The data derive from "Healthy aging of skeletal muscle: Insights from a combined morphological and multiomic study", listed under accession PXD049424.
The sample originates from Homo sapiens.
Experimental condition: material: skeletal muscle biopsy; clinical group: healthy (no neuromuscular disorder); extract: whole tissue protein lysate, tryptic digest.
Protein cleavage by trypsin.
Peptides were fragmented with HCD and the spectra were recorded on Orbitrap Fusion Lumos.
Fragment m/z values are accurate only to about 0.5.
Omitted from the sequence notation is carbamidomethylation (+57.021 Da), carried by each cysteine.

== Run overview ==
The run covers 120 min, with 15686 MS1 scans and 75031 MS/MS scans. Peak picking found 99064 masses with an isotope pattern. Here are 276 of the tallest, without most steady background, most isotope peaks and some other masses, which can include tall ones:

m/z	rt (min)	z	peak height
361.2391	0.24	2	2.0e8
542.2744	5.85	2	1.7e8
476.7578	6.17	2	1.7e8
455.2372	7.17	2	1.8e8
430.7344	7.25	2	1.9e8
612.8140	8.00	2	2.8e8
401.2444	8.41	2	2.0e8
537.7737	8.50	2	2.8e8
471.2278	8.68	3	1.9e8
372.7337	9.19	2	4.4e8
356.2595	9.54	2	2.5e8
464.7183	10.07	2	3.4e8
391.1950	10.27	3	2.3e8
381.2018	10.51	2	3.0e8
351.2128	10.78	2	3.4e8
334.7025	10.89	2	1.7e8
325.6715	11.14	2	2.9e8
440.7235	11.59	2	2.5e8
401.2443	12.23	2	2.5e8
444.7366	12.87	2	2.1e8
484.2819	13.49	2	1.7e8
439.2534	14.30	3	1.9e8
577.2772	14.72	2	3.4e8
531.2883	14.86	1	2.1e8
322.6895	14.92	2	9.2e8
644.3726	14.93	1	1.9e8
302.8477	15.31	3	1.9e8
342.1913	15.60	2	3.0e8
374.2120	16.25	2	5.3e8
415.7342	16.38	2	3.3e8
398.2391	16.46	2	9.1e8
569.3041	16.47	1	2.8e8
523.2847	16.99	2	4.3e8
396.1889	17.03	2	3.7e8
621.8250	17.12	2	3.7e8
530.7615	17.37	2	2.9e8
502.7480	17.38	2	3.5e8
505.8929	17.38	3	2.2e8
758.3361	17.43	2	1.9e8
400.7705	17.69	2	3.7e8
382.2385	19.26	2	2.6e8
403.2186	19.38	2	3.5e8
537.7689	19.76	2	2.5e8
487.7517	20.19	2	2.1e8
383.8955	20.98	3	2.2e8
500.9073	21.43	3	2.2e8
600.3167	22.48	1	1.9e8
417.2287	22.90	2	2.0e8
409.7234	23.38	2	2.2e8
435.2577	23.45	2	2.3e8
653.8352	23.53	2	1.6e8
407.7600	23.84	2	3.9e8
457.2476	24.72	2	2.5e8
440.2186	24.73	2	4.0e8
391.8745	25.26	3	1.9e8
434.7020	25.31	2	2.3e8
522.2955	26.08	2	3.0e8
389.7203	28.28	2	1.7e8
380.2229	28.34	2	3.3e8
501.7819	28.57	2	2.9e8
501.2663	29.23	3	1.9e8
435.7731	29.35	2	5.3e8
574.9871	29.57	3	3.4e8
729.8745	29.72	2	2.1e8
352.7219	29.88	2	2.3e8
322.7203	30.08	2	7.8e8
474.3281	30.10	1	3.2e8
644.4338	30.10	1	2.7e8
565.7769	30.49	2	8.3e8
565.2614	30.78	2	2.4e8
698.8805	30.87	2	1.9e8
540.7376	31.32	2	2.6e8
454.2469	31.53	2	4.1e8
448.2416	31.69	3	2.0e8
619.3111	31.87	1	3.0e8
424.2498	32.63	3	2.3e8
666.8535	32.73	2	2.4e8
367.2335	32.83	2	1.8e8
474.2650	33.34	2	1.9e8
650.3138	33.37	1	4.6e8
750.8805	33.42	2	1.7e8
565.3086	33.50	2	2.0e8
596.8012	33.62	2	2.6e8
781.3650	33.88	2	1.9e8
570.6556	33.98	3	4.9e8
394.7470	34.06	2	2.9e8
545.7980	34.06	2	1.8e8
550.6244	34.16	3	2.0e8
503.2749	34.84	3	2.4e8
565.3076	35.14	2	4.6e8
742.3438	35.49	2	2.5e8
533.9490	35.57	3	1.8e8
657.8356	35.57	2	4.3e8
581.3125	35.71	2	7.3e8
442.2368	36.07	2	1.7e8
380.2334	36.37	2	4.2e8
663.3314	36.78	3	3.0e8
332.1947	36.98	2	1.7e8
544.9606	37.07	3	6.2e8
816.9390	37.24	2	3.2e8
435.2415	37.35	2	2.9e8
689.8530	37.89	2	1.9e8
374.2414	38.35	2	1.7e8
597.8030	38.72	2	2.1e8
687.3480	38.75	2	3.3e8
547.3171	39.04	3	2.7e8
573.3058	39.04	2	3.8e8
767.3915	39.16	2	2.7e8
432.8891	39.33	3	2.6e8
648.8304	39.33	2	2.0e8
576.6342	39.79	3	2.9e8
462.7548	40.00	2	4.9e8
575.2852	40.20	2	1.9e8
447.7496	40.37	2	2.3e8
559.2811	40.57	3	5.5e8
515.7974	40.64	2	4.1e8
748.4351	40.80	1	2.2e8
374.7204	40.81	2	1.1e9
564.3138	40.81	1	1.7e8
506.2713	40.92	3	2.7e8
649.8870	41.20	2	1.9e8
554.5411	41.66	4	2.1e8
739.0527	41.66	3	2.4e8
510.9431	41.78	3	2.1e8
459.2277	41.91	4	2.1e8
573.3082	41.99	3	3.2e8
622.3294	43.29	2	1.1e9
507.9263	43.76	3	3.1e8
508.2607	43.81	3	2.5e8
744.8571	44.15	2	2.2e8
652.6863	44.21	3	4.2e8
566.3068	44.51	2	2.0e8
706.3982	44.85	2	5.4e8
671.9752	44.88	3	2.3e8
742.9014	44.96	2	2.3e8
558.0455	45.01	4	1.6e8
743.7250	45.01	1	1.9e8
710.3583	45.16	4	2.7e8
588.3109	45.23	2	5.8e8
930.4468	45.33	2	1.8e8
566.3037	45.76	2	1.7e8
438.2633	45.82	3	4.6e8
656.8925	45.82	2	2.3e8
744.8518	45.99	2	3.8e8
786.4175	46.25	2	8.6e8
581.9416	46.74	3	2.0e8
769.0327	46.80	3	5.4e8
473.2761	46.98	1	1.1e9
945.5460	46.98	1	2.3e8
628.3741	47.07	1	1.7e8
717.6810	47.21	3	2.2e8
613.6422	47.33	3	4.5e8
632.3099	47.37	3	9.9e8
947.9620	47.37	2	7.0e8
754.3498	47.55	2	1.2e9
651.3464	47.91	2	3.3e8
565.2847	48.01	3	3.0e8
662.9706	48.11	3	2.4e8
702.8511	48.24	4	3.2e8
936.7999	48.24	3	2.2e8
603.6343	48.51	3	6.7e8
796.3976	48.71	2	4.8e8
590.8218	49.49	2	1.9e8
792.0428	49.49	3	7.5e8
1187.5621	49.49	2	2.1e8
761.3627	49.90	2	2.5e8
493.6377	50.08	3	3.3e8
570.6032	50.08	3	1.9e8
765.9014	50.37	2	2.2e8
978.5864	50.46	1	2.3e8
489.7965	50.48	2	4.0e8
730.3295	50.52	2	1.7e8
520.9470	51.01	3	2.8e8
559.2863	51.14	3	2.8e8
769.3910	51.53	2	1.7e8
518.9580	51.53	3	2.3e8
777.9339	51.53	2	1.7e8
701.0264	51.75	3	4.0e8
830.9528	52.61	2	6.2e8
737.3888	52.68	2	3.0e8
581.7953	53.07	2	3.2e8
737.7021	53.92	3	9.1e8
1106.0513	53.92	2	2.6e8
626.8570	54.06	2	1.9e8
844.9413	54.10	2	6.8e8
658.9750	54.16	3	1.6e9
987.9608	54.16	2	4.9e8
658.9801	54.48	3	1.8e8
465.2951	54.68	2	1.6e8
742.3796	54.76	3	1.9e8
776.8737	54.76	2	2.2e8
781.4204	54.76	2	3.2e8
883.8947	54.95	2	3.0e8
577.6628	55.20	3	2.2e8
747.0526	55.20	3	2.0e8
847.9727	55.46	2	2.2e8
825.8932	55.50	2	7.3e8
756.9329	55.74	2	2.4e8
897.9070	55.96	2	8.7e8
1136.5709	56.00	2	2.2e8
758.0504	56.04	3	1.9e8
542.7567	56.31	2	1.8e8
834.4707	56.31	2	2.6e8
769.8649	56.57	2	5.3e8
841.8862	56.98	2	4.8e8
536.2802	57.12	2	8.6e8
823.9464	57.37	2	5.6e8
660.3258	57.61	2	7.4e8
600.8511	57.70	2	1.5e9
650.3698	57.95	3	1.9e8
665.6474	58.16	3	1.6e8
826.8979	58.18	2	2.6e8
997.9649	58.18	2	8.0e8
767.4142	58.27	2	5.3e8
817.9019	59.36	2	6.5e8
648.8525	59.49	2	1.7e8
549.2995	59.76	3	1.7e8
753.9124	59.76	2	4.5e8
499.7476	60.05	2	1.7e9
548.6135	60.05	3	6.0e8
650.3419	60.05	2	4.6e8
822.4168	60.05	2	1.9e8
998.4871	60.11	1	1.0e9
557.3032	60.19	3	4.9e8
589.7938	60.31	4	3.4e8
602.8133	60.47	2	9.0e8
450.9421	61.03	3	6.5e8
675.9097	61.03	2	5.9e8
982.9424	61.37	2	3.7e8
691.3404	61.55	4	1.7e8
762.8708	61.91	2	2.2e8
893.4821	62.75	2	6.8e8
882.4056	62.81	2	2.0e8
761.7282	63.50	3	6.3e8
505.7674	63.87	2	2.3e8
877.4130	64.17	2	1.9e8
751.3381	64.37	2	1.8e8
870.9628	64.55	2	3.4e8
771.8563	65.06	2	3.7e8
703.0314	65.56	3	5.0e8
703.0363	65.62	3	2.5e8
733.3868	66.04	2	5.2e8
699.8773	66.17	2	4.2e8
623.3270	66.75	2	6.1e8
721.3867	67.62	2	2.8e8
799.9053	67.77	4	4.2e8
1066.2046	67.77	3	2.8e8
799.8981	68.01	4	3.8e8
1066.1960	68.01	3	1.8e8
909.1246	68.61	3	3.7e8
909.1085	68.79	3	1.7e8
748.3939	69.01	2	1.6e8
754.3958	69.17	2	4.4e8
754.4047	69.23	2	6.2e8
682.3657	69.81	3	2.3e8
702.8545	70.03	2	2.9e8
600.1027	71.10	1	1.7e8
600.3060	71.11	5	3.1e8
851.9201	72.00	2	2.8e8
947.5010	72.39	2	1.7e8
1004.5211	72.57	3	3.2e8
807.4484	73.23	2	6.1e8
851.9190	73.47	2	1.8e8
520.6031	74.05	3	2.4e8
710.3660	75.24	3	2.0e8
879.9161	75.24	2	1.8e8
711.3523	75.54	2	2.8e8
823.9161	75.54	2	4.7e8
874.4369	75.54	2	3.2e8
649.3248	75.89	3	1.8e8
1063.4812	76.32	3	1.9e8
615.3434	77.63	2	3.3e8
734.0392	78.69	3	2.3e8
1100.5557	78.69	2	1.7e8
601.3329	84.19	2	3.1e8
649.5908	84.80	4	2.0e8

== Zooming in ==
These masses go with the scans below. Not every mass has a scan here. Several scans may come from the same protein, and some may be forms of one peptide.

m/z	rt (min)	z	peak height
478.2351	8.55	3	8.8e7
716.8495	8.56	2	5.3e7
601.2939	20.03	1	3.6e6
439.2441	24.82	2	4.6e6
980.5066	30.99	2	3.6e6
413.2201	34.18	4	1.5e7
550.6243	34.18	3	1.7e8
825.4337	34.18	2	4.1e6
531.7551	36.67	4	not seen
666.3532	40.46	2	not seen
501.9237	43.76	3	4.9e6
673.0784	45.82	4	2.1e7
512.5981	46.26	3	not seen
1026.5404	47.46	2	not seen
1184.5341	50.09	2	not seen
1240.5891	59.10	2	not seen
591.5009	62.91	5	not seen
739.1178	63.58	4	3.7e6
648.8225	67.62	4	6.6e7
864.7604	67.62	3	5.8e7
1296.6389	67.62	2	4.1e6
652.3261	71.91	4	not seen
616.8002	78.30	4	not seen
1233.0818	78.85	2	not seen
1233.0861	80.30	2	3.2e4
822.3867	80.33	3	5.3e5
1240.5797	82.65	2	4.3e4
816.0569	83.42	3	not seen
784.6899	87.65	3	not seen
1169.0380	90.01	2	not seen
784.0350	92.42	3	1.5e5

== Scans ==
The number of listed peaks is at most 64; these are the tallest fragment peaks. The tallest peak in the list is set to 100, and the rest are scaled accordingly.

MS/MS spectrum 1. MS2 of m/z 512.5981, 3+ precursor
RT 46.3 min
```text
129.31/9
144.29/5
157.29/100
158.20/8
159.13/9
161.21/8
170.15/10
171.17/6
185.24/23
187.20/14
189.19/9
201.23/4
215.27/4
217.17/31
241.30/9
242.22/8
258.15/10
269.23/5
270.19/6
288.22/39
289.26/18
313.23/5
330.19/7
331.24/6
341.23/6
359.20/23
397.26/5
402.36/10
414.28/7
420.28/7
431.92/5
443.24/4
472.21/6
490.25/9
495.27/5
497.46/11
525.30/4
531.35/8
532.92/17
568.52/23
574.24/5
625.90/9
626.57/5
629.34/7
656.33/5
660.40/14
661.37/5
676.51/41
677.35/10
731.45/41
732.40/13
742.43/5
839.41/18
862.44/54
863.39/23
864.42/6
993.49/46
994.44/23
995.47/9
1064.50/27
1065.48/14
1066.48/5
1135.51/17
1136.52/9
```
Ion assignments:
* 289.26 = y2 +K(+14.02)K
* 402.36 = y3 +L
* 531.35 = y4 +E
* 660.40 = y5 +E
* 731.45 = y6 +A
* 862.44 = y7 +M
* 431.92 = y7++
* 288.22 = y7+++
* 993.49 = y8 +M
* 497.46 = y8++
* 1064.50 = y9 +A
* 532.92 = y9++
* 1135.51 = y10 +A
* 568.52 = y10++
* 625.90 = y11++ +D
* 676.51 = y12++ +T
* 185.24 = b2 +AI
* 472.21 = b5 +TDA
* 525.30 = b6-H2O
* 656.33 = b7-H2O
* 157.29 = a2
* 258.15 = a3
* 661.37 = y5 13C
* 732.40 = y6 13C
* 863.39 = y7 13C
* 994.44 = y8 13C
* 1065.48 = y9 13C
* 1136.52 = y10 13C
Candidate: AITDAAMMAEELK(+14.02)K
ID confidence: 0.60
Other possibilities: AITDAAMMAEELKK(+14.02) [0.30]
Too few site-determining ions to place the modification firmly.
Protein: Myosin-2 (MYH2, Q9UKX2) (or a close relative)

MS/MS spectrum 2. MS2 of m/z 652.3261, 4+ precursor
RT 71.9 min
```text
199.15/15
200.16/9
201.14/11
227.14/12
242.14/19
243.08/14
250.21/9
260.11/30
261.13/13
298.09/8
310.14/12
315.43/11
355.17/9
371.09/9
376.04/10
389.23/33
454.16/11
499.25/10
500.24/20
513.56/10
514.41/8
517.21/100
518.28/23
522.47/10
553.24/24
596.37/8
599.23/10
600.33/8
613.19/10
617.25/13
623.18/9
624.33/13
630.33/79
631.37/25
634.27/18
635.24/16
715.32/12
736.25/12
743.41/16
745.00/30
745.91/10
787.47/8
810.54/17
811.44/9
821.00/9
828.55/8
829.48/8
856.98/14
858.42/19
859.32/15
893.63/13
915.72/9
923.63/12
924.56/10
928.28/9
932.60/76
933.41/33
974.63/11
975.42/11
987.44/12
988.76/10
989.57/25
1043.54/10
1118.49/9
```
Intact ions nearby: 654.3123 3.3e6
Ion assignments:
* 260.11 = y2 +AR(+14.02)
* 389.23 = y3 +E
* 517.21 = y4 +Q
* 630.33 = y5 +L
* 743.41 = y6 +I
* 858.42 = y7 +D
* 987.44 = y8 +E
* 1118.49 = y9 +M
* 624.33 = y10++ +E
* 499.25 = b4
* 715.32 = b6 +TD
* 828.55 = b7 +I
* 1043.54 = b9 +SQ
* 522.47 = b9++
* 745.00 = b13++
* 810.54 = b14++ +M
* 932.60 = b16++ +ED
* 242.14 = y2-H2O
* 500.24 = y4-NH3
* 518.28 = y4 13C
* 631.37 = y5 13C
Candidate: KKLETDISQMQGEMEDILQEAR(+14.02)
ID confidence: 0.80
Other possibilities: KKLETDISQMQGEMEDILQE(+14.02)AR [0.10]
Too few site-determining ions to place the modification firmly.
Protein: Myosin-2 (MYH2, Q9UKX2)

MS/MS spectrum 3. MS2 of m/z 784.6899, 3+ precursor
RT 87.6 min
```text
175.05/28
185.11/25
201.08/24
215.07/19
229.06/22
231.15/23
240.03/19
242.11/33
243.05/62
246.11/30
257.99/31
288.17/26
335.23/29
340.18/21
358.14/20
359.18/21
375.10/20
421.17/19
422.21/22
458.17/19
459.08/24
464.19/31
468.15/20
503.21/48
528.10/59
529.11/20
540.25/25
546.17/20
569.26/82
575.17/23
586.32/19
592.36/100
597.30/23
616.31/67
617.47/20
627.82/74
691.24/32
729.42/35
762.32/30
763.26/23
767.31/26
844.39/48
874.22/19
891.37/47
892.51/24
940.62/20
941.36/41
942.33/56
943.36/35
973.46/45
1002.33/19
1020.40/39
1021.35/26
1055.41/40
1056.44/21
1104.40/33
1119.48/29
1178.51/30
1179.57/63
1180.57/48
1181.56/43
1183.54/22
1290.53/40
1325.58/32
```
Ion assignments:
* 175.05 = y1 +R
* 246.11 = y2 +A
* 375.10 = y3 +E
* 503.21 = y4 +Q
* 616.31 = y5 +L
* 729.42 = y6 +I
* 844.39 = y7 +D
* 973.46 = y8 +E
* 1104.40 = y9 +M
* 1290.53 = y11 +GE
* 891.37 = y15++
* 1055.41 = y18++ +TDI
* 243.05 = b2 +LE
* 459.08 = b4 +TD
* 1119.48 = b10
* 229.06 = y2-NH3
* 358.14 = y3-NH3
* 215.07 = a2
Candidate: LETDISQM(+15.99)QGEMEDILQEAR
ID confidence: 0.85
Other possibilities: none of these [0.15]
Protein: Myosin-2 (MYH2, Q9UKX2)

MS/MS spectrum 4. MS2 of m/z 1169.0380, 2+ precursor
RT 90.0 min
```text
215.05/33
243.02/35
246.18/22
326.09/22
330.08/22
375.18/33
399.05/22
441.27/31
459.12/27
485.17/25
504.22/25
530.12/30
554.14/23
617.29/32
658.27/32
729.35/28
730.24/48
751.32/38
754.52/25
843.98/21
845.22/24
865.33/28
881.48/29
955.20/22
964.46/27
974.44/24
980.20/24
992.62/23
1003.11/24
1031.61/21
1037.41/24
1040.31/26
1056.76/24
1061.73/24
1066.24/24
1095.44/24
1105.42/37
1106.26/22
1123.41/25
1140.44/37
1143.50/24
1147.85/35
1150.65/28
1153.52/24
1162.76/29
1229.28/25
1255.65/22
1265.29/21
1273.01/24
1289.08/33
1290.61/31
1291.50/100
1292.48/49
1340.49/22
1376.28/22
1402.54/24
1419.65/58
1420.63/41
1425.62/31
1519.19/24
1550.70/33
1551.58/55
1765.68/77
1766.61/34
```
Against scan 3, the neutral mass is about 14.99 Da lighter. The peaks in common include that scan's b2, b4, y2 and y3.
Ion assignments:
* 246.18 = y2 +AR
* 375.18 = y3 +E
* 504.22 = y4 +Q(+0.98)
* 617.29 = y5 +L
* 730.24 = y6 +I
* 845.22 = y7 +D
* 974.44 = y8 +E
* 1105.42 = y9 +M
* 1291.50 = y11 +GE
* 1419.65 = y12 +Q
* 1550.70 = y13 +M
* 1765.68 = y15 +SQ
* 243.02 = b2 +LE
* 459.12 = b4 +TD
* 1402.54 = y12-NH3
* 326.09 = b3-H2O
* 554.14 = b5-H2O
* 215.05 = a2
* 1106.26 = y9 13C
* 1292.48 = y11 13C
* 1420.63 = y12 13C
* 1766.61 = y15 13C
Candidate: LETDISQMQGEMEDILQ(+0.98)EAR
ID confidence: 0.99
Protein: Myosin-2 (MYH2, Q9UKX2)

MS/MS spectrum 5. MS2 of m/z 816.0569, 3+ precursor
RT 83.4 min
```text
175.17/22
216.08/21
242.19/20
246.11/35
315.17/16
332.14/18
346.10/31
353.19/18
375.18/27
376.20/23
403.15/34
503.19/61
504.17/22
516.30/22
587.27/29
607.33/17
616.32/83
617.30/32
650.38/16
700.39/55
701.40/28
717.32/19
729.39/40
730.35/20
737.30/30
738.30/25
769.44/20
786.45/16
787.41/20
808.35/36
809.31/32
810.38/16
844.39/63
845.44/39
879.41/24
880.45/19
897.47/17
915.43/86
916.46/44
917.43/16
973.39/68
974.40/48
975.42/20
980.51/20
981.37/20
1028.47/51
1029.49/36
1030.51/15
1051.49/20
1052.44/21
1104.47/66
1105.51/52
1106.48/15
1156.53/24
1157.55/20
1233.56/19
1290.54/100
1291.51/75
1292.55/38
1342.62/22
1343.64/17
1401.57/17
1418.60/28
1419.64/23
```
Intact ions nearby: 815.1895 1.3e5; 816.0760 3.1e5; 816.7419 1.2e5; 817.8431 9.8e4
Relative to scan 3, the neutral mass is about 94.10 Da heavier. Shared peaks include scan 3's y3, y4, y5, y6, y7, y8, y9 and y11.
Ion assignments:
* 175.17 = y1 +R
* 246.11 = y2 +A
* 375.18 = y3 +E
* 503.19 = y4 +Q
* 616.32 = y5 +L
* 729.39 = y6 +I
* 844.39 = y7 +D
* 973.39 = y8 +E
* 1104.47 = y9 +M
* 1233.56 = y10 +E
* 1290.54 = y11 +G
* 1418.60 = y12 +Q
* 242.19 = b2 +KL
* 587.27 = b5 +ETD
* 700.39 = b6 +I
* 769.44 = b7 +S(-18.01)
* 897.47 = b8 +Q
* 1028.47 = b9 +M
* 1156.53 = b10 +Q
* 607.33 = b11++ +G
* 1342.62 = b12 +E
* 737.30 = b13++ +M
* 1401.57 = y12-NH3
* 353.19 = b3-H2O
* 879.41 = b8-H2O
* 504.17 = y4 13C
* 701.40 = b6 13C
* 730.35 = y6 13C
* 845.44 = y7 13C
* 974.40 = y8 13C
* 1029.49 = b9 13C
* 1105.51 = y9 13C
* 1157.55 = b10 13C
* 1291.51 = y11 13C
* 1343.64 = b12 13C
* 1419.64 = y12 13C
Candidate: KLETDIS(-18.01)QMQGEMEDILQEAR
ID confidence: 0.80
Other possibilities: none of these [0.20]
Protein: Myosin-2 (MYH2, Q9UKX2), if the peptide is right

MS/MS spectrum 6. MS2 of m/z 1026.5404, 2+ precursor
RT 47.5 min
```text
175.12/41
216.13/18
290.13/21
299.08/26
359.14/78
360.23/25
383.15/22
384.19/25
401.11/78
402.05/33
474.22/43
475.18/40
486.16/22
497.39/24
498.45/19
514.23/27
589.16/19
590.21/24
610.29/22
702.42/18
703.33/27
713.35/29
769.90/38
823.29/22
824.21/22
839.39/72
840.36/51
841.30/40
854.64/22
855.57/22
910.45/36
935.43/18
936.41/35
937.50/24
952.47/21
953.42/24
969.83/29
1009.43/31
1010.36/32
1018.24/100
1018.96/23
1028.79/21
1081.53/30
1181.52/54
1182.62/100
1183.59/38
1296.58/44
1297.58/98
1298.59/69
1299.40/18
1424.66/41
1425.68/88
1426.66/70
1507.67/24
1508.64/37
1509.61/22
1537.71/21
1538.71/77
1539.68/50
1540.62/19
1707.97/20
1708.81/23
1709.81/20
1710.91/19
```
Ion assignments:
* 175.12 = y1 +R
* 359.14 = y3 +AL
* 474.22 = y4 +D
* 589.16 = y5 +D
* 702.42 = y6 +L
* 839.39 = y7 +H
* 952.47 = y8 +I
* 1081.53 = y9 +Q(+0.98)
* 1182.62 = y10 +T
* 1297.58 = y11 +D
* 1425.68 = y12 +K
* 713.35 = y12++
* 1538.71 = y13 +L
* 769.90 = y13++
* 1708.81 = y15 +GI
* 216.13 = b2 +NT
* 401.11 = b4 +QG
* 514.23 = b5 +I
* 935.43 = y8-NH3
* 383.15 = b4-H2O
* 384.19 = b4-NH3
* 610.29 = b6-NH3
* 953.42 = b9-H2O
* 486.16 = a5 or b9++
* 360.23 = y3 13C
* 1183.59 = y10 13C
* 1298.59 = y11 13C
* 1426.66 = y12 13C
* 1539.68 = y13 13C
* 1709.81 = y15 13C
Candidate: NTQGILKDTQ(+0.98)IHLDDALR
ID confidence: 0.40
Other possibilities: NTQGILKDTQ(+0.98)LHLDDAIR [0.40]; none of these [0.20]
I/L variants: identical fragment masses.
Protein: Myosin-2 (MYH2, Q9UKX2) (or a close relative), if the peptide is right

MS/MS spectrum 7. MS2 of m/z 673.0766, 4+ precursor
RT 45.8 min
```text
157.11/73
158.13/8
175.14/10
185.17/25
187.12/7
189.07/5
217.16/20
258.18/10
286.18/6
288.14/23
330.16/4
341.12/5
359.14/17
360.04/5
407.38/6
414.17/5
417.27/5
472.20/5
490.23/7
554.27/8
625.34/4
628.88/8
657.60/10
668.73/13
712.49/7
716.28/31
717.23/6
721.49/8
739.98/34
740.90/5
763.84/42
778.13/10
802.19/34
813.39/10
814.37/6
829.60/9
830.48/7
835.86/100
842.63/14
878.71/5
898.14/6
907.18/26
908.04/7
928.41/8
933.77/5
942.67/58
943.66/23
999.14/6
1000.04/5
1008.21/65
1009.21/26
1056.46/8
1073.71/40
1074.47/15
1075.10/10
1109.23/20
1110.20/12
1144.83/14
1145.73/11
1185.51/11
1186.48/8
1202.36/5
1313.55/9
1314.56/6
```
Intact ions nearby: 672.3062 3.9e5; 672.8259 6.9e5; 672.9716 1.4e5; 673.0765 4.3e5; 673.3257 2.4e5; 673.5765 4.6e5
Ion assignments:
* 175.14 = y1 +R
* 417.27 = y3 +LE
* 554.27 = y4 +H
* 625.34 = y5 +A
* 813.39 = y7 +TS
* 407.38 = y7++
* 928.41 = y8 +D
* 1056.46 = y9 +Q
* 1185.51 = y10 +E
* 1313.55 = y11 +K
* 657.60 = y11++
* 721.49 = y12++ +K
* 778.13 = y13++ +L
* 842.63 = y14++ +E
* 907.18 = y15++ +E
* 942.67 = y16++ +A
* 628.88 = y16+++
* 1008.21 = y17++ +M
* 1073.71 = y18++ +M
* 716.28 = y18+++
* 1109.23 = y19++ +A
* 739.98 = y19+++
* 1144.83 = y20++ +A
* 763.84 = y20+++
* 1202.36 = y21++ +D
* 802.19 = y21+++
* 835.86 = y22+++ +T
* 185.17 = b2 +AI
* 472.20 = b5 +TDA
* 898.14 = y15-H2O++
* 999.14 = y17-H2O++
* 258.18 = a3
* 157.11 = a2 or y1-H2O
* 814.37 = y7 13C
* 1186.48 = y10 13C
* 1314.56 = y11 13C
Candidate: AITDAAMMAEELKKEQDTSAHLER via the M+1 peak
ID confidence: 0.75
Other possibilities: none of these [0.25]
Protein: Myosin-2 (MYH2, Q9UKX2) (or a close relative), if the peptide is right

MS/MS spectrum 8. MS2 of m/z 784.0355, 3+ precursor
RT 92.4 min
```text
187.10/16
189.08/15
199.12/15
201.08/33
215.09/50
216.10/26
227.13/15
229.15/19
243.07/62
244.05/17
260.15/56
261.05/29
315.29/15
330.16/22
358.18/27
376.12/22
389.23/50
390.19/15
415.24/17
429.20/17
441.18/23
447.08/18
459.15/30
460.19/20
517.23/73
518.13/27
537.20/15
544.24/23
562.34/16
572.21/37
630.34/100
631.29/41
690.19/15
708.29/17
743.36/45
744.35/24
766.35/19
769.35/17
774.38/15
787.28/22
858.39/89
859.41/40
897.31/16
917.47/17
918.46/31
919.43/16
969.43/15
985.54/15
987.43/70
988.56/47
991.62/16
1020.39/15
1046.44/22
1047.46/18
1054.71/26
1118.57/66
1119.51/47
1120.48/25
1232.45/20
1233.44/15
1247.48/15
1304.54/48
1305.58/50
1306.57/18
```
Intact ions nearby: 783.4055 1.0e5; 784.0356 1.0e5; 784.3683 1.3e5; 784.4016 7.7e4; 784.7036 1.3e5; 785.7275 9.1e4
Compared with scan 4, this peptide measures about 13.02 Da heavier. The peaks in common include that scan's b2 and b4. Moved by the same mass: that scan's y4 to 517.23, y5 to 630.34, y6 to 743.36, y7 to 858.39, y8 to 987.43.
Ion assignments:
* 189.08 = y1 +R(+14.02)
* 260.15 = y2 +A
* 389.23 = y3 +E
* 517.23 = y4 +Q
* 630.34 = y5 +L
* 743.36 = y6 +I
* 858.39 = y7 +D
* 987.43 = y8 +E
* 1118.57 = y9 +M
* 1247.48 = y10 +E
* 1304.54 = y11 +G
* 1054.71 = y18++
* 243.07 = b2 +LE
* 459.15 = b4 +TD
* 572.21 = b5 +I
* 787.28 = b7 +SQ
* 918.46 = b8 +M
* 1046.44 = b9 +Q
* 1232.45 = b11 +GE
* 917.47 = b16++
* 969.43 = y8-H2O
* 441.18 = b4-H2O
* 769.35 = b7-H2O
* 215.09 = a2
* 544.24 = a5
* 390.19 = y3 13C
* 518.13 = y4 13C
* 631.29 = y5 13C
* 744.35 = y6 13C
* 859.41 = y7 13C
* 919.43 = b8 13C
* 988.56 = y8 13C
* 1047.46 = b9 13C
* 1119.51 = y9 13C
* 1233.44 = b11 13C
Candidate: LETDISQMQGEMEDILQEAR(+14.02)
ID confidence: 0.85
Other possibilities: none of these [0.15]
Protein: Myosin-2 (MYH2, Q9UKX2)

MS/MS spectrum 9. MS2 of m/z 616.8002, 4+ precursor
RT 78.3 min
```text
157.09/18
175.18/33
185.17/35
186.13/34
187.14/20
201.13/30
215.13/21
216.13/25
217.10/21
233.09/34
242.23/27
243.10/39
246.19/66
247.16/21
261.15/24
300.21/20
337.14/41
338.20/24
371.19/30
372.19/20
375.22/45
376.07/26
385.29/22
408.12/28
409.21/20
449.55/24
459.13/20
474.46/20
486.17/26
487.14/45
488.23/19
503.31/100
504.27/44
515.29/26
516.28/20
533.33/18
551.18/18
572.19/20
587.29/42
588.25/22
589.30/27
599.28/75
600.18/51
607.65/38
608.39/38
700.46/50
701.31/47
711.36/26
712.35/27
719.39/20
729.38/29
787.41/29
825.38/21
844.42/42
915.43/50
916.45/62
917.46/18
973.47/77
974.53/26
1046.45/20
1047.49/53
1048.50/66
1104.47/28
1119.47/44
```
Relative to scan 3, this peptide measures about 112.12 Da heavier. Shared peaks include scan 3's y1, y2, y3, y4, y6, y7, y8 and y9.
Ion assignments:
* 175.18 = y1 +R
* 246.19 = y2 +A
* 375.22 = y3 +E
* 503.31 = y4 +Q
* 729.38 = y6 +IL
* 844.42 = y7 +D
* 973.47 = y8 +E
* 1104.47 = y9 +M
* 1047.49 = y18++
* 242.23 = b2 +KL
* 371.19 = b3 +E
* 587.29 = b5 +TD
* 700.46 = b6 +I
* 787.41 = b7 +S
* 915.43 = b8 +Q
* 1046.45 = b9 +M
* 157.09 = y1-H2O
* 711.36 = y6-H2O
* 504.27 = y4 13C
* 974.53 = y8 13C
Candidate: KLETDISQMQGEMEDILQEAR
ID confidence: 0.99
Protein: Myosin-2 (MYH2, Q9UKX2)

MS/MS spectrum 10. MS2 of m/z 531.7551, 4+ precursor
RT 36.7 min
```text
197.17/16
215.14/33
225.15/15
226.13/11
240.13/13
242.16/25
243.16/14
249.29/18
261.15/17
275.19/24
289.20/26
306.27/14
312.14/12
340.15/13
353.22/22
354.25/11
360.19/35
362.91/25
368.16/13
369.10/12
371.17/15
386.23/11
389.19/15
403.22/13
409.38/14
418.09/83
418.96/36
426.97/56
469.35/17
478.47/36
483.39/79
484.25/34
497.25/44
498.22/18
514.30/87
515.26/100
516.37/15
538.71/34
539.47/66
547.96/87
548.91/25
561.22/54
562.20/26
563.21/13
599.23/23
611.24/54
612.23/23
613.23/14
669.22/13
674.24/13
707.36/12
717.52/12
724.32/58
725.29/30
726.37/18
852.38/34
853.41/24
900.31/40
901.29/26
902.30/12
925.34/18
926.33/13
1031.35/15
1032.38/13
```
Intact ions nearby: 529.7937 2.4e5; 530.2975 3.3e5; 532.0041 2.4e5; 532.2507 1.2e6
Ion assignments:
* 289.20 = y2 +NR
* 360.19 = y3 +A
* 497.25 = y4 +H
* 249.29 = y4++
* 611.24 = y5 +N
* 306.27 = y5++
* 724.32 = y6 +L
* 362.91 = y6++
* 852.38 = y7 +Q
* 483.39 = y8++ +I
* 547.96 = y9++ +E
* 389.19 = b3 +KME
* 561.22 = b5 +GD
* 674.24 = b6 +L
* 707.36 = y6-NH3
* 242.16 = b2-H2O
* 371.17 = b3-H2O
* 498.22 = y4 13C
* 562.20 = b5 13C
* 612.23 = y5 13C
* 725.29 = y6 13C
* 853.41 = y7 13C
Candidate: KMEGDLNE(-18.01)MEIQLNHANR
ID confidence: 0.70
Other possibilities: KMEGDLNEME(-18.01)IQLNHANR [0.15]; none of these [0.15]
Too few site-determining ions to place the modification firmly.
Protein: Myosin-2 (MYH2, Q9UKX2) (or a close relative)

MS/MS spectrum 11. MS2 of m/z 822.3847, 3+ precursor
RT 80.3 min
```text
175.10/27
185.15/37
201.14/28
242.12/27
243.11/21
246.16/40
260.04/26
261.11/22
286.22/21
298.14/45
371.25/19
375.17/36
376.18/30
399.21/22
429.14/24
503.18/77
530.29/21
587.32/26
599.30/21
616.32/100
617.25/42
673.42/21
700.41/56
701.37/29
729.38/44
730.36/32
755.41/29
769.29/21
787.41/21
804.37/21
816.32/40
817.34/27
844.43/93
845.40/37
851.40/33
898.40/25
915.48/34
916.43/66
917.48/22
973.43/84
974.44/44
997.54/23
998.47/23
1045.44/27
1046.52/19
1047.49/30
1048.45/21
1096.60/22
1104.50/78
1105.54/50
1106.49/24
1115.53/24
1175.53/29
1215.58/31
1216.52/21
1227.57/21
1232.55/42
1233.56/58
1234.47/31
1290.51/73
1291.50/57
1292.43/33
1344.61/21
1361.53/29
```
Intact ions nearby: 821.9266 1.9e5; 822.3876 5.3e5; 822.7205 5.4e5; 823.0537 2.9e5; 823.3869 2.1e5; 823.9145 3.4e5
Against scan 9, the neutral mass is about 0.96 Da heavier. Recurring here: scan 9's y1, y2, y3, y4, y6, y7, y8 and y9.
Ion assignments:
* 175.10 = y1 +R
* 246.16 = y2 +A
* 375.17 = y3 +E
* 503.18 = y4 +Q
* 616.32 = y5 +L
* 729.38 = y6 +I
* 844.43 = y7 +D
* 973.43 = y8 +E
* 1104.50 = y9 +M
* 1233.56 = y10 +E
* 1290.51 = y11 +G
* 997.54 = y17++
* 242.12 = b2 +KL
* 371.25 = b3 +E
* 587.32 = b5 +TD
* 700.41 = b6 +I
* 787.41 = b7 +S
* 916.43 = b8 +Q(+0.98)
* 1047.49 = b9 +M
* 1175.53 = b10 +Q
* 1232.55 = b11 +G
* 1361.53 = b12 +E
* 599.30 = y5-NH3
* 769.29 = b7-H2O
* 898.40 = b8-H2O
* 1344.61 = b12-NH3
* 816.32 = precursor-H2O+++
* 701.37 = b6 13C
* 845.40 = y7 13C
* 917.48 = b8 13C
* 974.44 = y8 13C
* 1048.45 = b9 13C
* 1105.54 = y9 13C
* 1234.47 = y10 13C
* 1291.50 = y11 13C
Candidate: KLETDISQ(+0.98)MQGEMEDILQEAR
ID confidence: 0.55
Other possibilities: KLETDISQMQ(+0.98)GEMEDILQEAR [0.30]
Too few site-determining ions to place the modification firmly.
Protein: Myosin-2 (MYH2, Q9UKX2)

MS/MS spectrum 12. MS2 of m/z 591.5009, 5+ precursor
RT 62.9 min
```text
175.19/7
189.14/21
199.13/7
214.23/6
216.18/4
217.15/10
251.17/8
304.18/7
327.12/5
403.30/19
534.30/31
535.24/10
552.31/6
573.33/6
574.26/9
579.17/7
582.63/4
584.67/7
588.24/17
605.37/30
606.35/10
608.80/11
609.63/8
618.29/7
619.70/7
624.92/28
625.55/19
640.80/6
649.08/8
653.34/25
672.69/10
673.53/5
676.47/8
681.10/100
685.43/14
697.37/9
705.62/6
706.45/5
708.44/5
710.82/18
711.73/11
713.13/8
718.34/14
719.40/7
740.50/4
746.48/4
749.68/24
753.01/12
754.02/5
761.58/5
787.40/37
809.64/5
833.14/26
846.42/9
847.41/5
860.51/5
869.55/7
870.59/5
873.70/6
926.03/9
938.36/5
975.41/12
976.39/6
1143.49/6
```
Ion assignments:
* 175.19 = y1 +R
* 304.18 = y2 +E
* 403.30 = y3 +V
* 534.30 = y4 +M
* 605.37 = y5 +A
* 718.34 = y6 +L
* 846.42 = y7 +Q
* 975.41 = y8 +E
* 552.31 = y9++ +K
* 608.80 = y10++ +L
* 649.08 = y16+++
* 672.69 = y17+++ +A
* 749.68 = y19+++ +DD
* 787.40 = y20+++ +L
* 833.14 = y21+++ +H
* 217.15 = b2 +DT
* 708.44 = b6
* 938.36 = b8 +DD
* 869.55 = b15++
* 926.03 = b16++ +L
* 199.13 = b2-H2O
* 327.12 = b3-H2O
* 860.51 = b15-H2O++
* 189.14 = a2
* 535.24 = y4 13C
* 606.35 = y5 13C
* 719.40 = y6 13C
* 847.41 = y7 13C
* 976.39 = y8 13C
Candidate: DTQIHLDDALRSQEDLKEQLAMVER
ID confidence: 0.50
Other possibilities: DTQLHLDDALRSQEDLKEQLAMVER [0.50]
I/L variants: identical fragment masses.
Protein: Myosin-2 (MYH2, Q9UKX2) (or a close relative)

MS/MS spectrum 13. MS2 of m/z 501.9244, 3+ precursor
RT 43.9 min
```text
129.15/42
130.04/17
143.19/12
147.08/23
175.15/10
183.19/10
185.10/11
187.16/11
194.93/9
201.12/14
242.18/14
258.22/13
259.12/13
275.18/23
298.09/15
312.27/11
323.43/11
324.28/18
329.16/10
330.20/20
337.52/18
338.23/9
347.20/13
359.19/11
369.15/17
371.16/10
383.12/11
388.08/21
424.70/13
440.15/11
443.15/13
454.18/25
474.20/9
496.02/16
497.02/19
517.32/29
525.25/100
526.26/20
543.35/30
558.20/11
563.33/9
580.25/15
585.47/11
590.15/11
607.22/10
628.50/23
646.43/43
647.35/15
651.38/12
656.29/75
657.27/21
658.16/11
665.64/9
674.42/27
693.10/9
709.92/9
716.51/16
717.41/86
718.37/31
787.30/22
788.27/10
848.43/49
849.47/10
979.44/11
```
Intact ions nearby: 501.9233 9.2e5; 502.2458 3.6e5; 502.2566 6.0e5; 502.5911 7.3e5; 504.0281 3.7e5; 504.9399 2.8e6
Ion assignments:
* 147.08 = y1 +K
* 275.18 = y2 +K
* 517.32 = y4 +EL
* 259.12 = y4++
* 646.43 = y5 +E
* 717.41 = y6 +A
* 359.19 = y6++
* 848.43 = y7 +M
* 424.70 = y7++
* 979.44 = y8 +M
* 185.10 = b2 +AI
* 383.12 = b4 +TD(-18.01)
* 454.18 = b5 +A
* 525.25 = b6 +A
* 656.29 = b7 +M
* 787.30 = b8 +M
* 129.15 = y1-H2O
* 258.22 = a3 or y2-NH3
* 496.02 = precursor-H2O+++
* 526.26 = b6 13C
* 647.35 = y5 13C
* 657.27 = b7 13C
* 718.37 = y6 13C
* 788.27 = b8 13C
* 849.47 = y7 13C
Candidate: AITD(-18.01)AAMMAEELKK
ID confidence: 0.50
Other possibilities: AIT(-18.01)DAAMMAEELKK [0.35]; none of these [0.15]
Too few site-determining ions to place the modification firmly.
Protein: Myosin-2 (MYH2, Q9UKX2) (or a close relative)

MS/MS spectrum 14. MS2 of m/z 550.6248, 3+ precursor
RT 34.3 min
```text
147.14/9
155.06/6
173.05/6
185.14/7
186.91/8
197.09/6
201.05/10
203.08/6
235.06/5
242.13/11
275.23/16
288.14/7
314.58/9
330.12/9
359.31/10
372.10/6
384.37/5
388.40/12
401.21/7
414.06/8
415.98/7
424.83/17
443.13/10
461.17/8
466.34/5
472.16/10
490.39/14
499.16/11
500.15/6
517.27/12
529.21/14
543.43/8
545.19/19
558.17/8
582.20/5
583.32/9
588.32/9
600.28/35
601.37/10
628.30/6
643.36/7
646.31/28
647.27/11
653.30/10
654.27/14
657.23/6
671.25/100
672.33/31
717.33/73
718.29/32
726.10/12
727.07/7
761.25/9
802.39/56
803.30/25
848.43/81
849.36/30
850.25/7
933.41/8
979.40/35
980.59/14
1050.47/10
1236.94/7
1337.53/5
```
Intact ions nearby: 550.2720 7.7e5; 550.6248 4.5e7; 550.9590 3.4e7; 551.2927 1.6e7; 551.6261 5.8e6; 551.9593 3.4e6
Ion assignments:
* 147.14 = y1 +K
* 275.23 = y2 +K
* 388.40 = y3 +L
* 517.27 = y4 +E
* 646.31 = y5 +E
* 717.33 = y6 +A
* 359.31 = y6++
* 848.43 = y7 +M
* 424.83 = y7++
* 979.40 = y8 +M
* 490.39 = y8++
* 1050.47 = y9 +A
* 1337.53 = y12 +TDA
* 726.10 = y13++ +I
* 761.25 = y14++ +A
* 529.21 = b5
* 600.28 = b6 +A
* 671.25 = b7 +A
* 802.39 = b8 +M
* 933.41 = b9 +M
* 628.30 = y5-H2O
* 582.20 = b6-H2O
* 583.32 = b6-NH3
* 653.30 = b7-H2O
* 654.27 = b7-NH3
* 558.17 = b11-H2O++
* 601.37 = b6 13C
* 647.27 = y5 13C
* 672.33 = b7 13C
* 718.29 = y6 13C
* 803.30 = b8 13C
* 849.36 = y7 13C
* 980.59 = y8 13C
Candidate: KAITDAAMMAEELKK
ID confidence: 0.99
Protein: Myosin-2 (MYH2, Q9UKX2) (or a close relative)

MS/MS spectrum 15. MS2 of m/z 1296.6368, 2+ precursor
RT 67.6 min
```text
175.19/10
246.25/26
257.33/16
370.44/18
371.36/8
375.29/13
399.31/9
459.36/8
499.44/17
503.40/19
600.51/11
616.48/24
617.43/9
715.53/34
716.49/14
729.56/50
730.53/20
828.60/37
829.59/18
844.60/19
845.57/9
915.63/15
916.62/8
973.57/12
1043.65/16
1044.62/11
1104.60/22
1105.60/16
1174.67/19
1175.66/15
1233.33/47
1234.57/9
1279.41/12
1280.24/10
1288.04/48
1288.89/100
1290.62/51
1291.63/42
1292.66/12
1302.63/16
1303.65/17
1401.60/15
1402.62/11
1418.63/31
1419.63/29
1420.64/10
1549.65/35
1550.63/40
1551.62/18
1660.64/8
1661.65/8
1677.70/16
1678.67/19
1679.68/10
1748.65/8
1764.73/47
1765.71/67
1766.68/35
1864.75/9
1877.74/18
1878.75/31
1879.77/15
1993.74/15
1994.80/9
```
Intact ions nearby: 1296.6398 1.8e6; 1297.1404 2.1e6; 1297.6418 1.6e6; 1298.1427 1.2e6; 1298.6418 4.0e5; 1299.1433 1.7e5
Against scan 9, this peptide measures about 128.09 Da heavier. Shared peaks include that scan's y1, y2, y3, y4, y6, y7, y8 and y9. Shifted by that mass: that scan's b2 to 370.44 (b3 here), b3 to 499.44 (b4 here), b5 to 715.53 (b6 here), b6 to 828.60 (b7 here), b7 to 915.63 (b8 here).
Ion assignments:
* 175.19 = y1 +R
* 246.25 = y2 +A
* 375.29 = y3 +E
* 503.40 = y4 +Q
* 616.48 = y5 +L
* 729.56 = y6 +I
* 844.60 = y7 +D
* 973.57 = y8 +E
* 1104.60 = y9 +M
* 1290.62 = y11 +GE
* 1418.63 = y12 +Q
* 1549.65 = y13 +M
* 1677.70 = y14 +Q
* 1764.73 = y15 +S
* 1877.74 = y16 +I
* 257.33 = b2 +KK
* 370.44 = b3 +L
* 499.44 = b4 +E
* 600.51 = b5 +T
* 715.53 = b6 +D
* 828.60 = b7 +I
* 915.63 = b8 +S
* 1043.65 = b9 +Q
* 1174.67 = b10 +M
* 1302.63 = b11 +Q
* 1748.65 = b15
* 1288.04 = precursor-H2O++
* 617.43 = y5 13C
* 716.49 = b6 13C
* 730.53 = y6 13C
* 829.59 = b7 13C
* 845.57 = y7 13C
* 916.62 = b8 13C
* 1044.62 = b9 13C
* 1105.60 = y9 13C
* 1175.66 = b10 13C
* 1291.63 = y11 13C
* 1303.65 = b11 13C
* 1419.63 = y12 13C
* 1550.63 = y13 13C
* 1678.67 = y14 13C
Candidate: KKLETDISQMQGEMEDILQEAR
ID confidence: 0.99
Protein: Myosin-2 (MYH2, Q9UKX2)

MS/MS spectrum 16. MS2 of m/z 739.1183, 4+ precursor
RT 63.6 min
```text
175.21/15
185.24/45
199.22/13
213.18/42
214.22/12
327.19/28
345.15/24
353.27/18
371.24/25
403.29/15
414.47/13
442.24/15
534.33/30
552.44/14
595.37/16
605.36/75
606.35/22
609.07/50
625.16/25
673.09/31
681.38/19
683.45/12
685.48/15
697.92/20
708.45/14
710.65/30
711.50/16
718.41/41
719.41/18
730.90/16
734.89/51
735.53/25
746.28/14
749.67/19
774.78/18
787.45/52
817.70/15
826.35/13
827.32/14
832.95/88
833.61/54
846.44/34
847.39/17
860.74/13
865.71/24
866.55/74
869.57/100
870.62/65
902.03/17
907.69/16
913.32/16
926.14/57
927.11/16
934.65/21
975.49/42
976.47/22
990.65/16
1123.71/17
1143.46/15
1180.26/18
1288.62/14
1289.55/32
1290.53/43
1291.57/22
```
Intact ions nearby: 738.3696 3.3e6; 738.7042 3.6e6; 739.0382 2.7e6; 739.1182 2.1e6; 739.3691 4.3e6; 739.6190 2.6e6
Ion assignments:
* 175.21 = y1 +R
* 403.29 = y3 +VE
* 534.33 = y4 +M
* 605.36 = y5 +A
* 718.41 = y6 +L
* 846.44 = y7 +Q
* 975.49 = y8 +E
* 552.44 = y9++ +K
* 609.07 = y10++ +L
* 730.90 = y12++ +ED
* 673.09 = y17+++
* 1123.71 = y19++ +DD
* 749.67 = y19+++
* 1180.26 = y20++ +L
* 787.45 = y20+++
* 832.95 = y21+++ +H
* 913.32 = y23+++ +QI
* 345.15 = b3 +DTQ
* 595.37 = b5 +IH
* 708.45 = b6 +L
* 683.45 = b12++
* 869.57 = b15++ +QED
* 926.14 = b16++ +L
* 746.28 = b19+++ +KEQ
* 327.19 = b3-H2O
* 734.89 = precursor-H2O++++
* 606.35 = y5 13C
* 719.41 = y6 13C
* 847.39 = y7 13C
* 976.47 = y8 13C
Candidate: DTQIHLDDALRSQEDLKEQLAMVER
ID confidence: 0.45
Other possibilities: DTQLHLDDALRSQEDLKEQLAMVER [0.45]
I/L variants: identical fragment masses.
Protein: Myosin-2 (MYH2, Q9UKX2) (or a close relative)

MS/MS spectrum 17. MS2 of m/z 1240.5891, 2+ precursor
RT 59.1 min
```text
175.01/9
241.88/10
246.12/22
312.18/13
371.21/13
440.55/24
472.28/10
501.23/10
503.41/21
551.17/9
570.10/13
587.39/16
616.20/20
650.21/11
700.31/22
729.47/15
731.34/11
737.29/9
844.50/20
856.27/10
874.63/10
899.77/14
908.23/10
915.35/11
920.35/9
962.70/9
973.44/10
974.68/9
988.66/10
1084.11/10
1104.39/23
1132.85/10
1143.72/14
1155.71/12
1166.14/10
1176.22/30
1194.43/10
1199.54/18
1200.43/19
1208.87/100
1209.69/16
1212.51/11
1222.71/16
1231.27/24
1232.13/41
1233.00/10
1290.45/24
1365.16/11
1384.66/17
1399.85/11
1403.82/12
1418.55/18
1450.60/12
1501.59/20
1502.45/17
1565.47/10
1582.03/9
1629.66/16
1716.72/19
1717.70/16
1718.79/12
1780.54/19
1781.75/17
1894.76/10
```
Compared with scan 9, the neutral mass is about 15.99 Da heavier. Shared peaks include scan 9's b6, b8, y1, y2, y6, y7, y8 and y9.
Ion assignments:
* 175.01 = y1 +R
* 246.12 = y2 +A
* 616.20 = y5 +LQE
* 729.47 = y6 +I
* 844.50 = y7 +D
* 973.44 = y8 +E
* 1104.39 = y9 +M
* 1290.45 = y11 +GE
* 1418.55 = y12 +Q
* 1565.47 = y13 +M(+15.99)
* 1780.54 = y15 +SQ
* 1176.22 = y20++
* 371.21 = b3 +KLE
* 472.28 = b4 +T
* 700.31 = b6 +DI
* 915.35 = b8 +SQ
* 570.10 = b5-NH3
Candidate: KLETDISQM(+15.99)QGEMEDILQEAR
ID confidence: 0.99
Protein: Myosin-2 (MYH2, Q9UKX2)

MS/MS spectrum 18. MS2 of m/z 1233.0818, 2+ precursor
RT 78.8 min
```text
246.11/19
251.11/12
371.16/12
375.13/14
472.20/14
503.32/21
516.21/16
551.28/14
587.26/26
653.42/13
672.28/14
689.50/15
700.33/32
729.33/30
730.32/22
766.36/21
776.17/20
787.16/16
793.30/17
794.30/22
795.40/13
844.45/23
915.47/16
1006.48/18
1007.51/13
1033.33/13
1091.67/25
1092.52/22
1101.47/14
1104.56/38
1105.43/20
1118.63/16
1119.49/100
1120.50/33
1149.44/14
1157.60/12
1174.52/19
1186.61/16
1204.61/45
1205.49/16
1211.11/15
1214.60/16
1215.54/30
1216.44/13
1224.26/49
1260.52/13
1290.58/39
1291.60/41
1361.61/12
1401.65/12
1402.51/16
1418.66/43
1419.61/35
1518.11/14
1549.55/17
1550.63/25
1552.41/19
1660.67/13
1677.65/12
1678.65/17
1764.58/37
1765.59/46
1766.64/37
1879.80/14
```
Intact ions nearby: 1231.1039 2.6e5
Relative to scan 9, the neutral mass is about 0.98 Da heavier. Shared peaks include scan 9's b6, b8, y2, y3, y4, y6, y7 and y9.
Ion assignments:
* 246.11 = y2 +AR
* 375.13 = y3 +E
* 503.32 = y4 +Q
* 729.33 = y6 +IL
* 844.45 = y7 +D
* 1104.56 = y9 +ME
* 1290.58 = y11 +GE
* 1419.61 = y12 +Q(+0.98)
* 1550.63 = y13 +M
* 1678.65 = y14 +Q
* 1765.59 = y15 +S
* 371.16 = b3 +KLE
* 472.20 = b4 +T
* 587.26 = b5 +D
* 700.33 = b6 +I
* 915.47 = b8 +SQ
* 1361.61 = b12
* 1401.65 = y12-H2O
* 1402.51 = y12-NH3
* 1660.67 = y14-H2O
* 1157.60 = b10-H2O
* 1214.60 = b11-H2O
* 1204.61 = a11
* 672.28 = a6 or b12-H2O++
* 1215.54 = b11-NH3 or y10-H2O
* 1224.26 = precursor-H2O++
* 1105.43 = y9 13C
* 1766.64 = y15 13C
Candidate: KLETDISQMQ(+0.98)GEMEDILQEAR
ID confidence: 0.60
Other possibilities: KLETDISQMQGEMEDILQEAR via the M+1 peak [0.20]; none of these [0.20]
Protein: Myosin-2 (MYH2, Q9UKX2), if the peptide is right

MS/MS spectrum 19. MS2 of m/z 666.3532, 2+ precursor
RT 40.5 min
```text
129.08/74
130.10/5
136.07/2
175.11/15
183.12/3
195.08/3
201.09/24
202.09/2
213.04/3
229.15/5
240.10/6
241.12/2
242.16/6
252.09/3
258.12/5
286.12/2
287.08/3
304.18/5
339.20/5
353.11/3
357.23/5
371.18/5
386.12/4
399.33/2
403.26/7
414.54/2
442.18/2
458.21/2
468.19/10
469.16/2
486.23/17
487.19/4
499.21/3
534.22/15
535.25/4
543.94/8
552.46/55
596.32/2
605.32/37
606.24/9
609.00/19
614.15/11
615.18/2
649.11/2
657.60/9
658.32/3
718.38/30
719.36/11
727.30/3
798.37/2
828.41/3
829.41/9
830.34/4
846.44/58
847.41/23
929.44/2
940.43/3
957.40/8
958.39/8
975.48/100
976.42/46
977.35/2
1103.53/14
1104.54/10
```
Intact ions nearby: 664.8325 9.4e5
Ion assignments:
* 175.11 = y1 +R
* 304.18 = y2 +E
* 403.26 = y3 +V
* 534.22 = y4 +M
* 605.32 = y5 +A
* 718.38 = y6 +L
* 846.44 = y7 +Q
* 975.48 = y8 +E
* 1103.53 = y9 +K
* 552.46 = y9++
* 609.00 = y10++ +L
* 229.15 = b2 +DL
* 357.23 = b3 +K
* 486.23 = b4 +E
* 614.15 = b5 +Q
* 727.30 = b6 +L
* 798.37 = b7 +A
* 929.44 = b8 +M
* 286.12 = y2-H2O
* 287.08 = y2-NH3
* 386.12 = y3-NH3
* 828.41 = y7-H2O
* 829.41 = y7-NH3
* 957.40 = y8-H2O
* 339.20 = b3-H2O
* 468.19 = b4-H2O
* 596.32 = b5-H2O
* 201.09 = a2
* 458.21 = a4
* 657.60 = precursor-H2O++
* 487.19 = b4 13C
* 535.25 = y4 13C
* 606.24 = y5 13C
* 615.18 = b5 13C
* 719.36 = y6 13C
* 830.34 = y7-NH3 13C
* 847.41 = y7 13C
* 976.42 = y8 13C
* 1104.54 = y9 13C
Candidate: DLKEQLAMVER
ID confidence: 0.99
Protein: Myosin-2 (MYH2, Q9UKX2) (or a close relative)

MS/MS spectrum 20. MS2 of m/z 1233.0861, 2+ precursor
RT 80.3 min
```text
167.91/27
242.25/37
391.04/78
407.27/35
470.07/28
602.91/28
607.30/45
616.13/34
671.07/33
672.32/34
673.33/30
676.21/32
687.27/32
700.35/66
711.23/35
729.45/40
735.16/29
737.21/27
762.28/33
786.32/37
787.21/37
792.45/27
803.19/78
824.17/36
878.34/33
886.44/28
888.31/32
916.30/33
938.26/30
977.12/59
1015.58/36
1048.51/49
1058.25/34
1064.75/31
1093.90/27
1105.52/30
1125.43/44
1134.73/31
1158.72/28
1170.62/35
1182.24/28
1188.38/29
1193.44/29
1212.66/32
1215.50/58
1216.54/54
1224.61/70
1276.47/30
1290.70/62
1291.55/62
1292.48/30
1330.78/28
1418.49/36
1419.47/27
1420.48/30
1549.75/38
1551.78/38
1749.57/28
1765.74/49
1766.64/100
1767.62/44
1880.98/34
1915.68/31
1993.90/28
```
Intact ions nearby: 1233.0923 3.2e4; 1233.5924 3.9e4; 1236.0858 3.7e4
Against scan 9, the neutral mass is about 0.99 Da heavier. Recurring here: that scan's b2, b6, b7 and y6.
Ion assignments:
* 616.13 = y5
* 729.45 = y6 +I
* 1290.70 = y11
* 1418.49 = y12 +Q
* 1549.75 = y13 +M
* 1765.74 = y15 +SQ(+0.98)
* 1993.90 = y17 +DI
* 242.25 = b2 +KL
* 700.35 = b6
* 787.21 = b7 +S
* 916.30 = b8 +Q(+0.98)
* 1158.72 = b10-NH3
* 1291.55 = y11 13C
* 1419.47 = y12 13C
Candidate: KLETDISQ(+0.98)MQGEMEDILQEAR
ID confidence: 0.75
Other possibilities: KLETDISQMQGEMEDILQEAR via the M+1 peak [0.10]; none of these [0.15]
The 1 Da shift has two readings: isotope or deamidation.
Protein: Myosin-2 (MYH2, Q9UKX2)

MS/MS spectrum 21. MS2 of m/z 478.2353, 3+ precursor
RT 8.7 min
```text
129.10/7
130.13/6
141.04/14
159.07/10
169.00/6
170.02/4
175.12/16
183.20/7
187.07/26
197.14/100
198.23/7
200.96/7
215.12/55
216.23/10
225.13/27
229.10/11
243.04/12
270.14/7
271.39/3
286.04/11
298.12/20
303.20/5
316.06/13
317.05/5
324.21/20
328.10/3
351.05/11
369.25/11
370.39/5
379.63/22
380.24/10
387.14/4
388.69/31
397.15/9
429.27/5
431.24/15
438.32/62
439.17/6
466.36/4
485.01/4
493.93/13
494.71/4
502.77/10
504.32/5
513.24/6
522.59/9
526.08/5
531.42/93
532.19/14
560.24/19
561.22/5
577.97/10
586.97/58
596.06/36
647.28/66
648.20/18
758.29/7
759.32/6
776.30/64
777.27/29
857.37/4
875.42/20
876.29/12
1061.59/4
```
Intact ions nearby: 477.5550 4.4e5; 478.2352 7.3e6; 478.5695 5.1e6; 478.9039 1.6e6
Ion assignments:
* 175.12 = y1 +R
* 303.20 = y2 +K
* 431.24 = y3 +Q
* 560.24 = y4 +E
* 647.28 = y5 +S
* 324.21 = y5++
* 776.30 = y6 +E
* 388.69 = y6++
* 875.42 = y7 +V
* 438.32 = y7++
* 502.77 = y8++ +E
* 1061.59 = y9 +G
* 531.42 = y9++
* 596.06 = y10++ +E
* 243.04 = b2 +EL
* 379.63 = y6-H2O++
* 857.37 = y7-H2O
* 493.93 = y8-H2O++
* 586.97 = y10-H2O++
* 225.13 = b2-H2O
* 215.12 = a2
* 561.22 = y4 13C
* 648.20 = y5 13C
* 777.27 = y6 13C
* 876.29 = y7 13C
Candidate: ELEGEVESEQKR
ID confidence: 0.99
Protein: Myosin-2 (MYH2, Q9UKX2) (or a close relative)

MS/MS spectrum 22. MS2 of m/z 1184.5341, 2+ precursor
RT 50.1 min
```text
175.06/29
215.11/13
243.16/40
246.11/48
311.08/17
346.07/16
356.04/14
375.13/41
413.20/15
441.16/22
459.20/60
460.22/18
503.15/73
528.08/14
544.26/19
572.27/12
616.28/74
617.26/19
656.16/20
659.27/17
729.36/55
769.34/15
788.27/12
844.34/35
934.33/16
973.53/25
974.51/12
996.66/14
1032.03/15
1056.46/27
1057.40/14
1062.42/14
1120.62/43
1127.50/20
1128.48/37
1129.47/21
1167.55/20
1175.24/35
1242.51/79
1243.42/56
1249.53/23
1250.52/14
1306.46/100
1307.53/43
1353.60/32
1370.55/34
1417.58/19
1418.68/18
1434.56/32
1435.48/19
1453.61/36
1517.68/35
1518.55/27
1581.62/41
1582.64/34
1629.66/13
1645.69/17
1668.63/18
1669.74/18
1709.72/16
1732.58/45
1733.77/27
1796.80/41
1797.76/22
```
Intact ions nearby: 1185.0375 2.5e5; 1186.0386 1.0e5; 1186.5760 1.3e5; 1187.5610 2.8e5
Relative to scan 3, this peptide measures about 16.01 Da heavier. The peaks in common include scan 3's y1, y2, y3, y4, y5, y6, y7 and y8. Moved by the same mass: scan 3's y9 to 1120.62, y11 to 1306.46.
Ion assignments:
* 175.06 = y1 +R
* 246.11 = y2 +A
* 375.13 = y3 +E
* 503.15 = y4 +Q
* 616.28 = y5 +L
* 729.36 = y6 +I
* 844.34 = y7 +D
* 973.53 = y8 +E
* 1120.62 = y9 +M(+15.99)
* 1249.53 = y10 +E
* 1306.46 = y11 +G
* 1434.56 = y12 +Q
* 1581.62 = y13 +M(+15.99)
* 1709.72 = y14 +Q
* 1796.80 = y15 +S
* 1128.48 = y19++
* 243.16 = b2 +LE
* 459.20 = b4 +TD
* 572.27 = b5 +I
* 659.27 = b6 +S
* 934.33 = b8 +QM(+15.99)
* 1062.42 = b9 +Q
* 1417.58 = y12-NH3
* 441.16 = b4-H2O
* 769.34 = b7-H2O
* 215.11 = a2
* 544.26 = a5
* 1175.24 = precursor-H2O++
* 460.22 = b4 13C
* 617.26 = y5 13C
* 974.51 = y8 13C
* 1250.52 = y10 13C
* 1307.53 = y11 13C
* 1418.68 = y12-NH3 13C
* 1435.48 = y12 13C
* 1582.64 = y13 13C
* 1797.76 = y15 13C
Candidate: LETDISQM(+15.99)QGEM(+15.99)EDILQEAR
ID confidence: 0.99
Protein: Myosin-2 (MYH2, Q9UKX2)

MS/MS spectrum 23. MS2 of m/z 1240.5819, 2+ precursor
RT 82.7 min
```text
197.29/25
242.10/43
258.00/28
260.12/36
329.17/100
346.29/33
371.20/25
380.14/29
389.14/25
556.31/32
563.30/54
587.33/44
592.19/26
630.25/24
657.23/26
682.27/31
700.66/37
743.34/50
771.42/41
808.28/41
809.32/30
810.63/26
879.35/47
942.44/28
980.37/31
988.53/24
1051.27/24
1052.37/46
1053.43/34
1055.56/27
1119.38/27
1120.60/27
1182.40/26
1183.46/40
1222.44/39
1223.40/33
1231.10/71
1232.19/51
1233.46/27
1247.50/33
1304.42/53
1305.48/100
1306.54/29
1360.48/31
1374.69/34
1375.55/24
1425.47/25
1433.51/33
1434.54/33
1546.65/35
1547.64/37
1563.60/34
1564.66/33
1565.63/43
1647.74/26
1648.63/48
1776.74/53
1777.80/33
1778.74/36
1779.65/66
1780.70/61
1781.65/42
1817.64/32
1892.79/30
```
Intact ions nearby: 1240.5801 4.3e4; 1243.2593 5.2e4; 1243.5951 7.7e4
The same precursor as scan 17, but 24 min later. A modification may sit on another residue here, which would move the fragments between the two sites. The peaks in common include scan 17's b3, y13 and y15.
Ion assignments:
* 1434.54 = y12
* 1565.63 = y13 +M
* 1780.70 = y15 +SQ
* 1055.56 = y18++ +TDI
* 242.10 = b2 +KL
* 371.20 = b3 +E
* 587.33 = b5 +TD
* 1360.48 = b12
* 682.27 = b6-H2O
* 1781.65 = y15 13C
Candidate: KLETDISQMQGEM(+15.99)EDILQEAR
ID confidence: 0.98
Protein: Myosin-2 (MYH2, Q9UKX2)

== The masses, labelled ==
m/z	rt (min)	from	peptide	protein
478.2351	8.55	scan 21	ELEGEVESEQKR	MYH2 (or a close relative)
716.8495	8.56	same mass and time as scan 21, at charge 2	ELEGEVESEQKR	MYH2 (or a close relative)
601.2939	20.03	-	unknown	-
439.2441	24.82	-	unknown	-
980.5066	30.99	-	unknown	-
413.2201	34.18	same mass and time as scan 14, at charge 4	KAITDAAMMAEELKK	MYH2 (or a close relative)
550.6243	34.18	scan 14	KAITDAAMMAEELKK	MYH2 (or a close relative)
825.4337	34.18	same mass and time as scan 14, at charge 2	KAITDAAMMAEELKK	MYH2 (or a close relative)
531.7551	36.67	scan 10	KMEGDLNE(-18.01)MEIQLNHANR (site uncertain)	MYH2 (or a close relative)
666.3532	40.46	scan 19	DLKEQLAMVER	MYH2 (or a close relative)
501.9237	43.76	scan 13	AITD(-18.01)AAMMAEELKK (site uncertain)	MYH2 (or a close relative)
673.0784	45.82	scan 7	AITDAAMMAEELKKEQDTSAHLER via the M+1 peak (uncertain)	MYH2 (or a close relative), if the peptide is right
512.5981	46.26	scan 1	AITDAAMMAEELK(+14.02)K (site uncertain)	MYH2 (or a close relative)
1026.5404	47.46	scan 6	NTQGILKDTQ(+0.98)IHLDDALR (only a guess)	MYH2 (or a close relative), if the peptide is right
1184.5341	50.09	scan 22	LETDISQM(+15.99)QGEM(+15.99)EDILQEAR	MYH2
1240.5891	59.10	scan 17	KLETDISQM(+15.99)QGEMEDILQEAR	MYH2
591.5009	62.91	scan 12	DTQIHLDDALRSQEDLKEQLAMVER (I or L uncertain)	MYH2 (or a close relative)
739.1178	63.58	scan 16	DTQIHLDDALRSQEDLKEQLAMVER (I or L uncertain)	MYH2 (or a close relative)
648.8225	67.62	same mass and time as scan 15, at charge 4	KKLETDISQMQGEMEDILQEAR	MYH2
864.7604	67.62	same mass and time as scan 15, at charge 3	KKLETDISQMQGEMEDILQEAR	MYH2
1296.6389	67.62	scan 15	KKLETDISQMQGEMEDILQEAR	MYH2
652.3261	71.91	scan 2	KKLETDISQMQGEMEDILQEAR(+14.02) (site uncertain)	MYH2
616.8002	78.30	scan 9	KLETDISQMQGEMEDILQEAR	MYH2
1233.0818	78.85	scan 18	KLETDISQMQ(+0.98)GEMEDILQEAR (uncertain)	MYH2, if the peptide is right
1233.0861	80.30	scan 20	KLETDISQ(+0.98)MQGEMEDILQEAR (uncertain)	MYH2
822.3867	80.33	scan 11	KLETDISQ(+0.98)MQGEMEDILQEAR (site uncertain)	MYH2
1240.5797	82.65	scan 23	KLETDISQMQGEM(+15.99)EDILQEAR	MYH2
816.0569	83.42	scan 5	KLETDIS(-18.01)QMQGEMEDILQEAR (uncertain)	MYH2, if the peptide is right
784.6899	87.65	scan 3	LETDISQM(+15.99)QGEMEDILQEAR	MYH2
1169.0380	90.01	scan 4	LETDISQMQGEMEDILQ(+0.98)EAR	MYH2
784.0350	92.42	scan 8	LETDISQMQGEMEDILQEAR(+14.02)	MYH2

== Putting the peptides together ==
- Scans 1, 2, 3, 4, 8, 9, 10, 11, 12, 13, 14, 15, 16, 17, 19, 20, 21, 22 and 23: 9 peptides of Myosin-2 (MYH2, Q9UKX2). These scans cover residues 1623-1640, 1658-1682, 1734-1755, 1763-1777 and 1827-1838 of its 1941 residues. 6 of the peptides could also come from a close relative. Scans 5, 6, 7 and 18 may belong here too.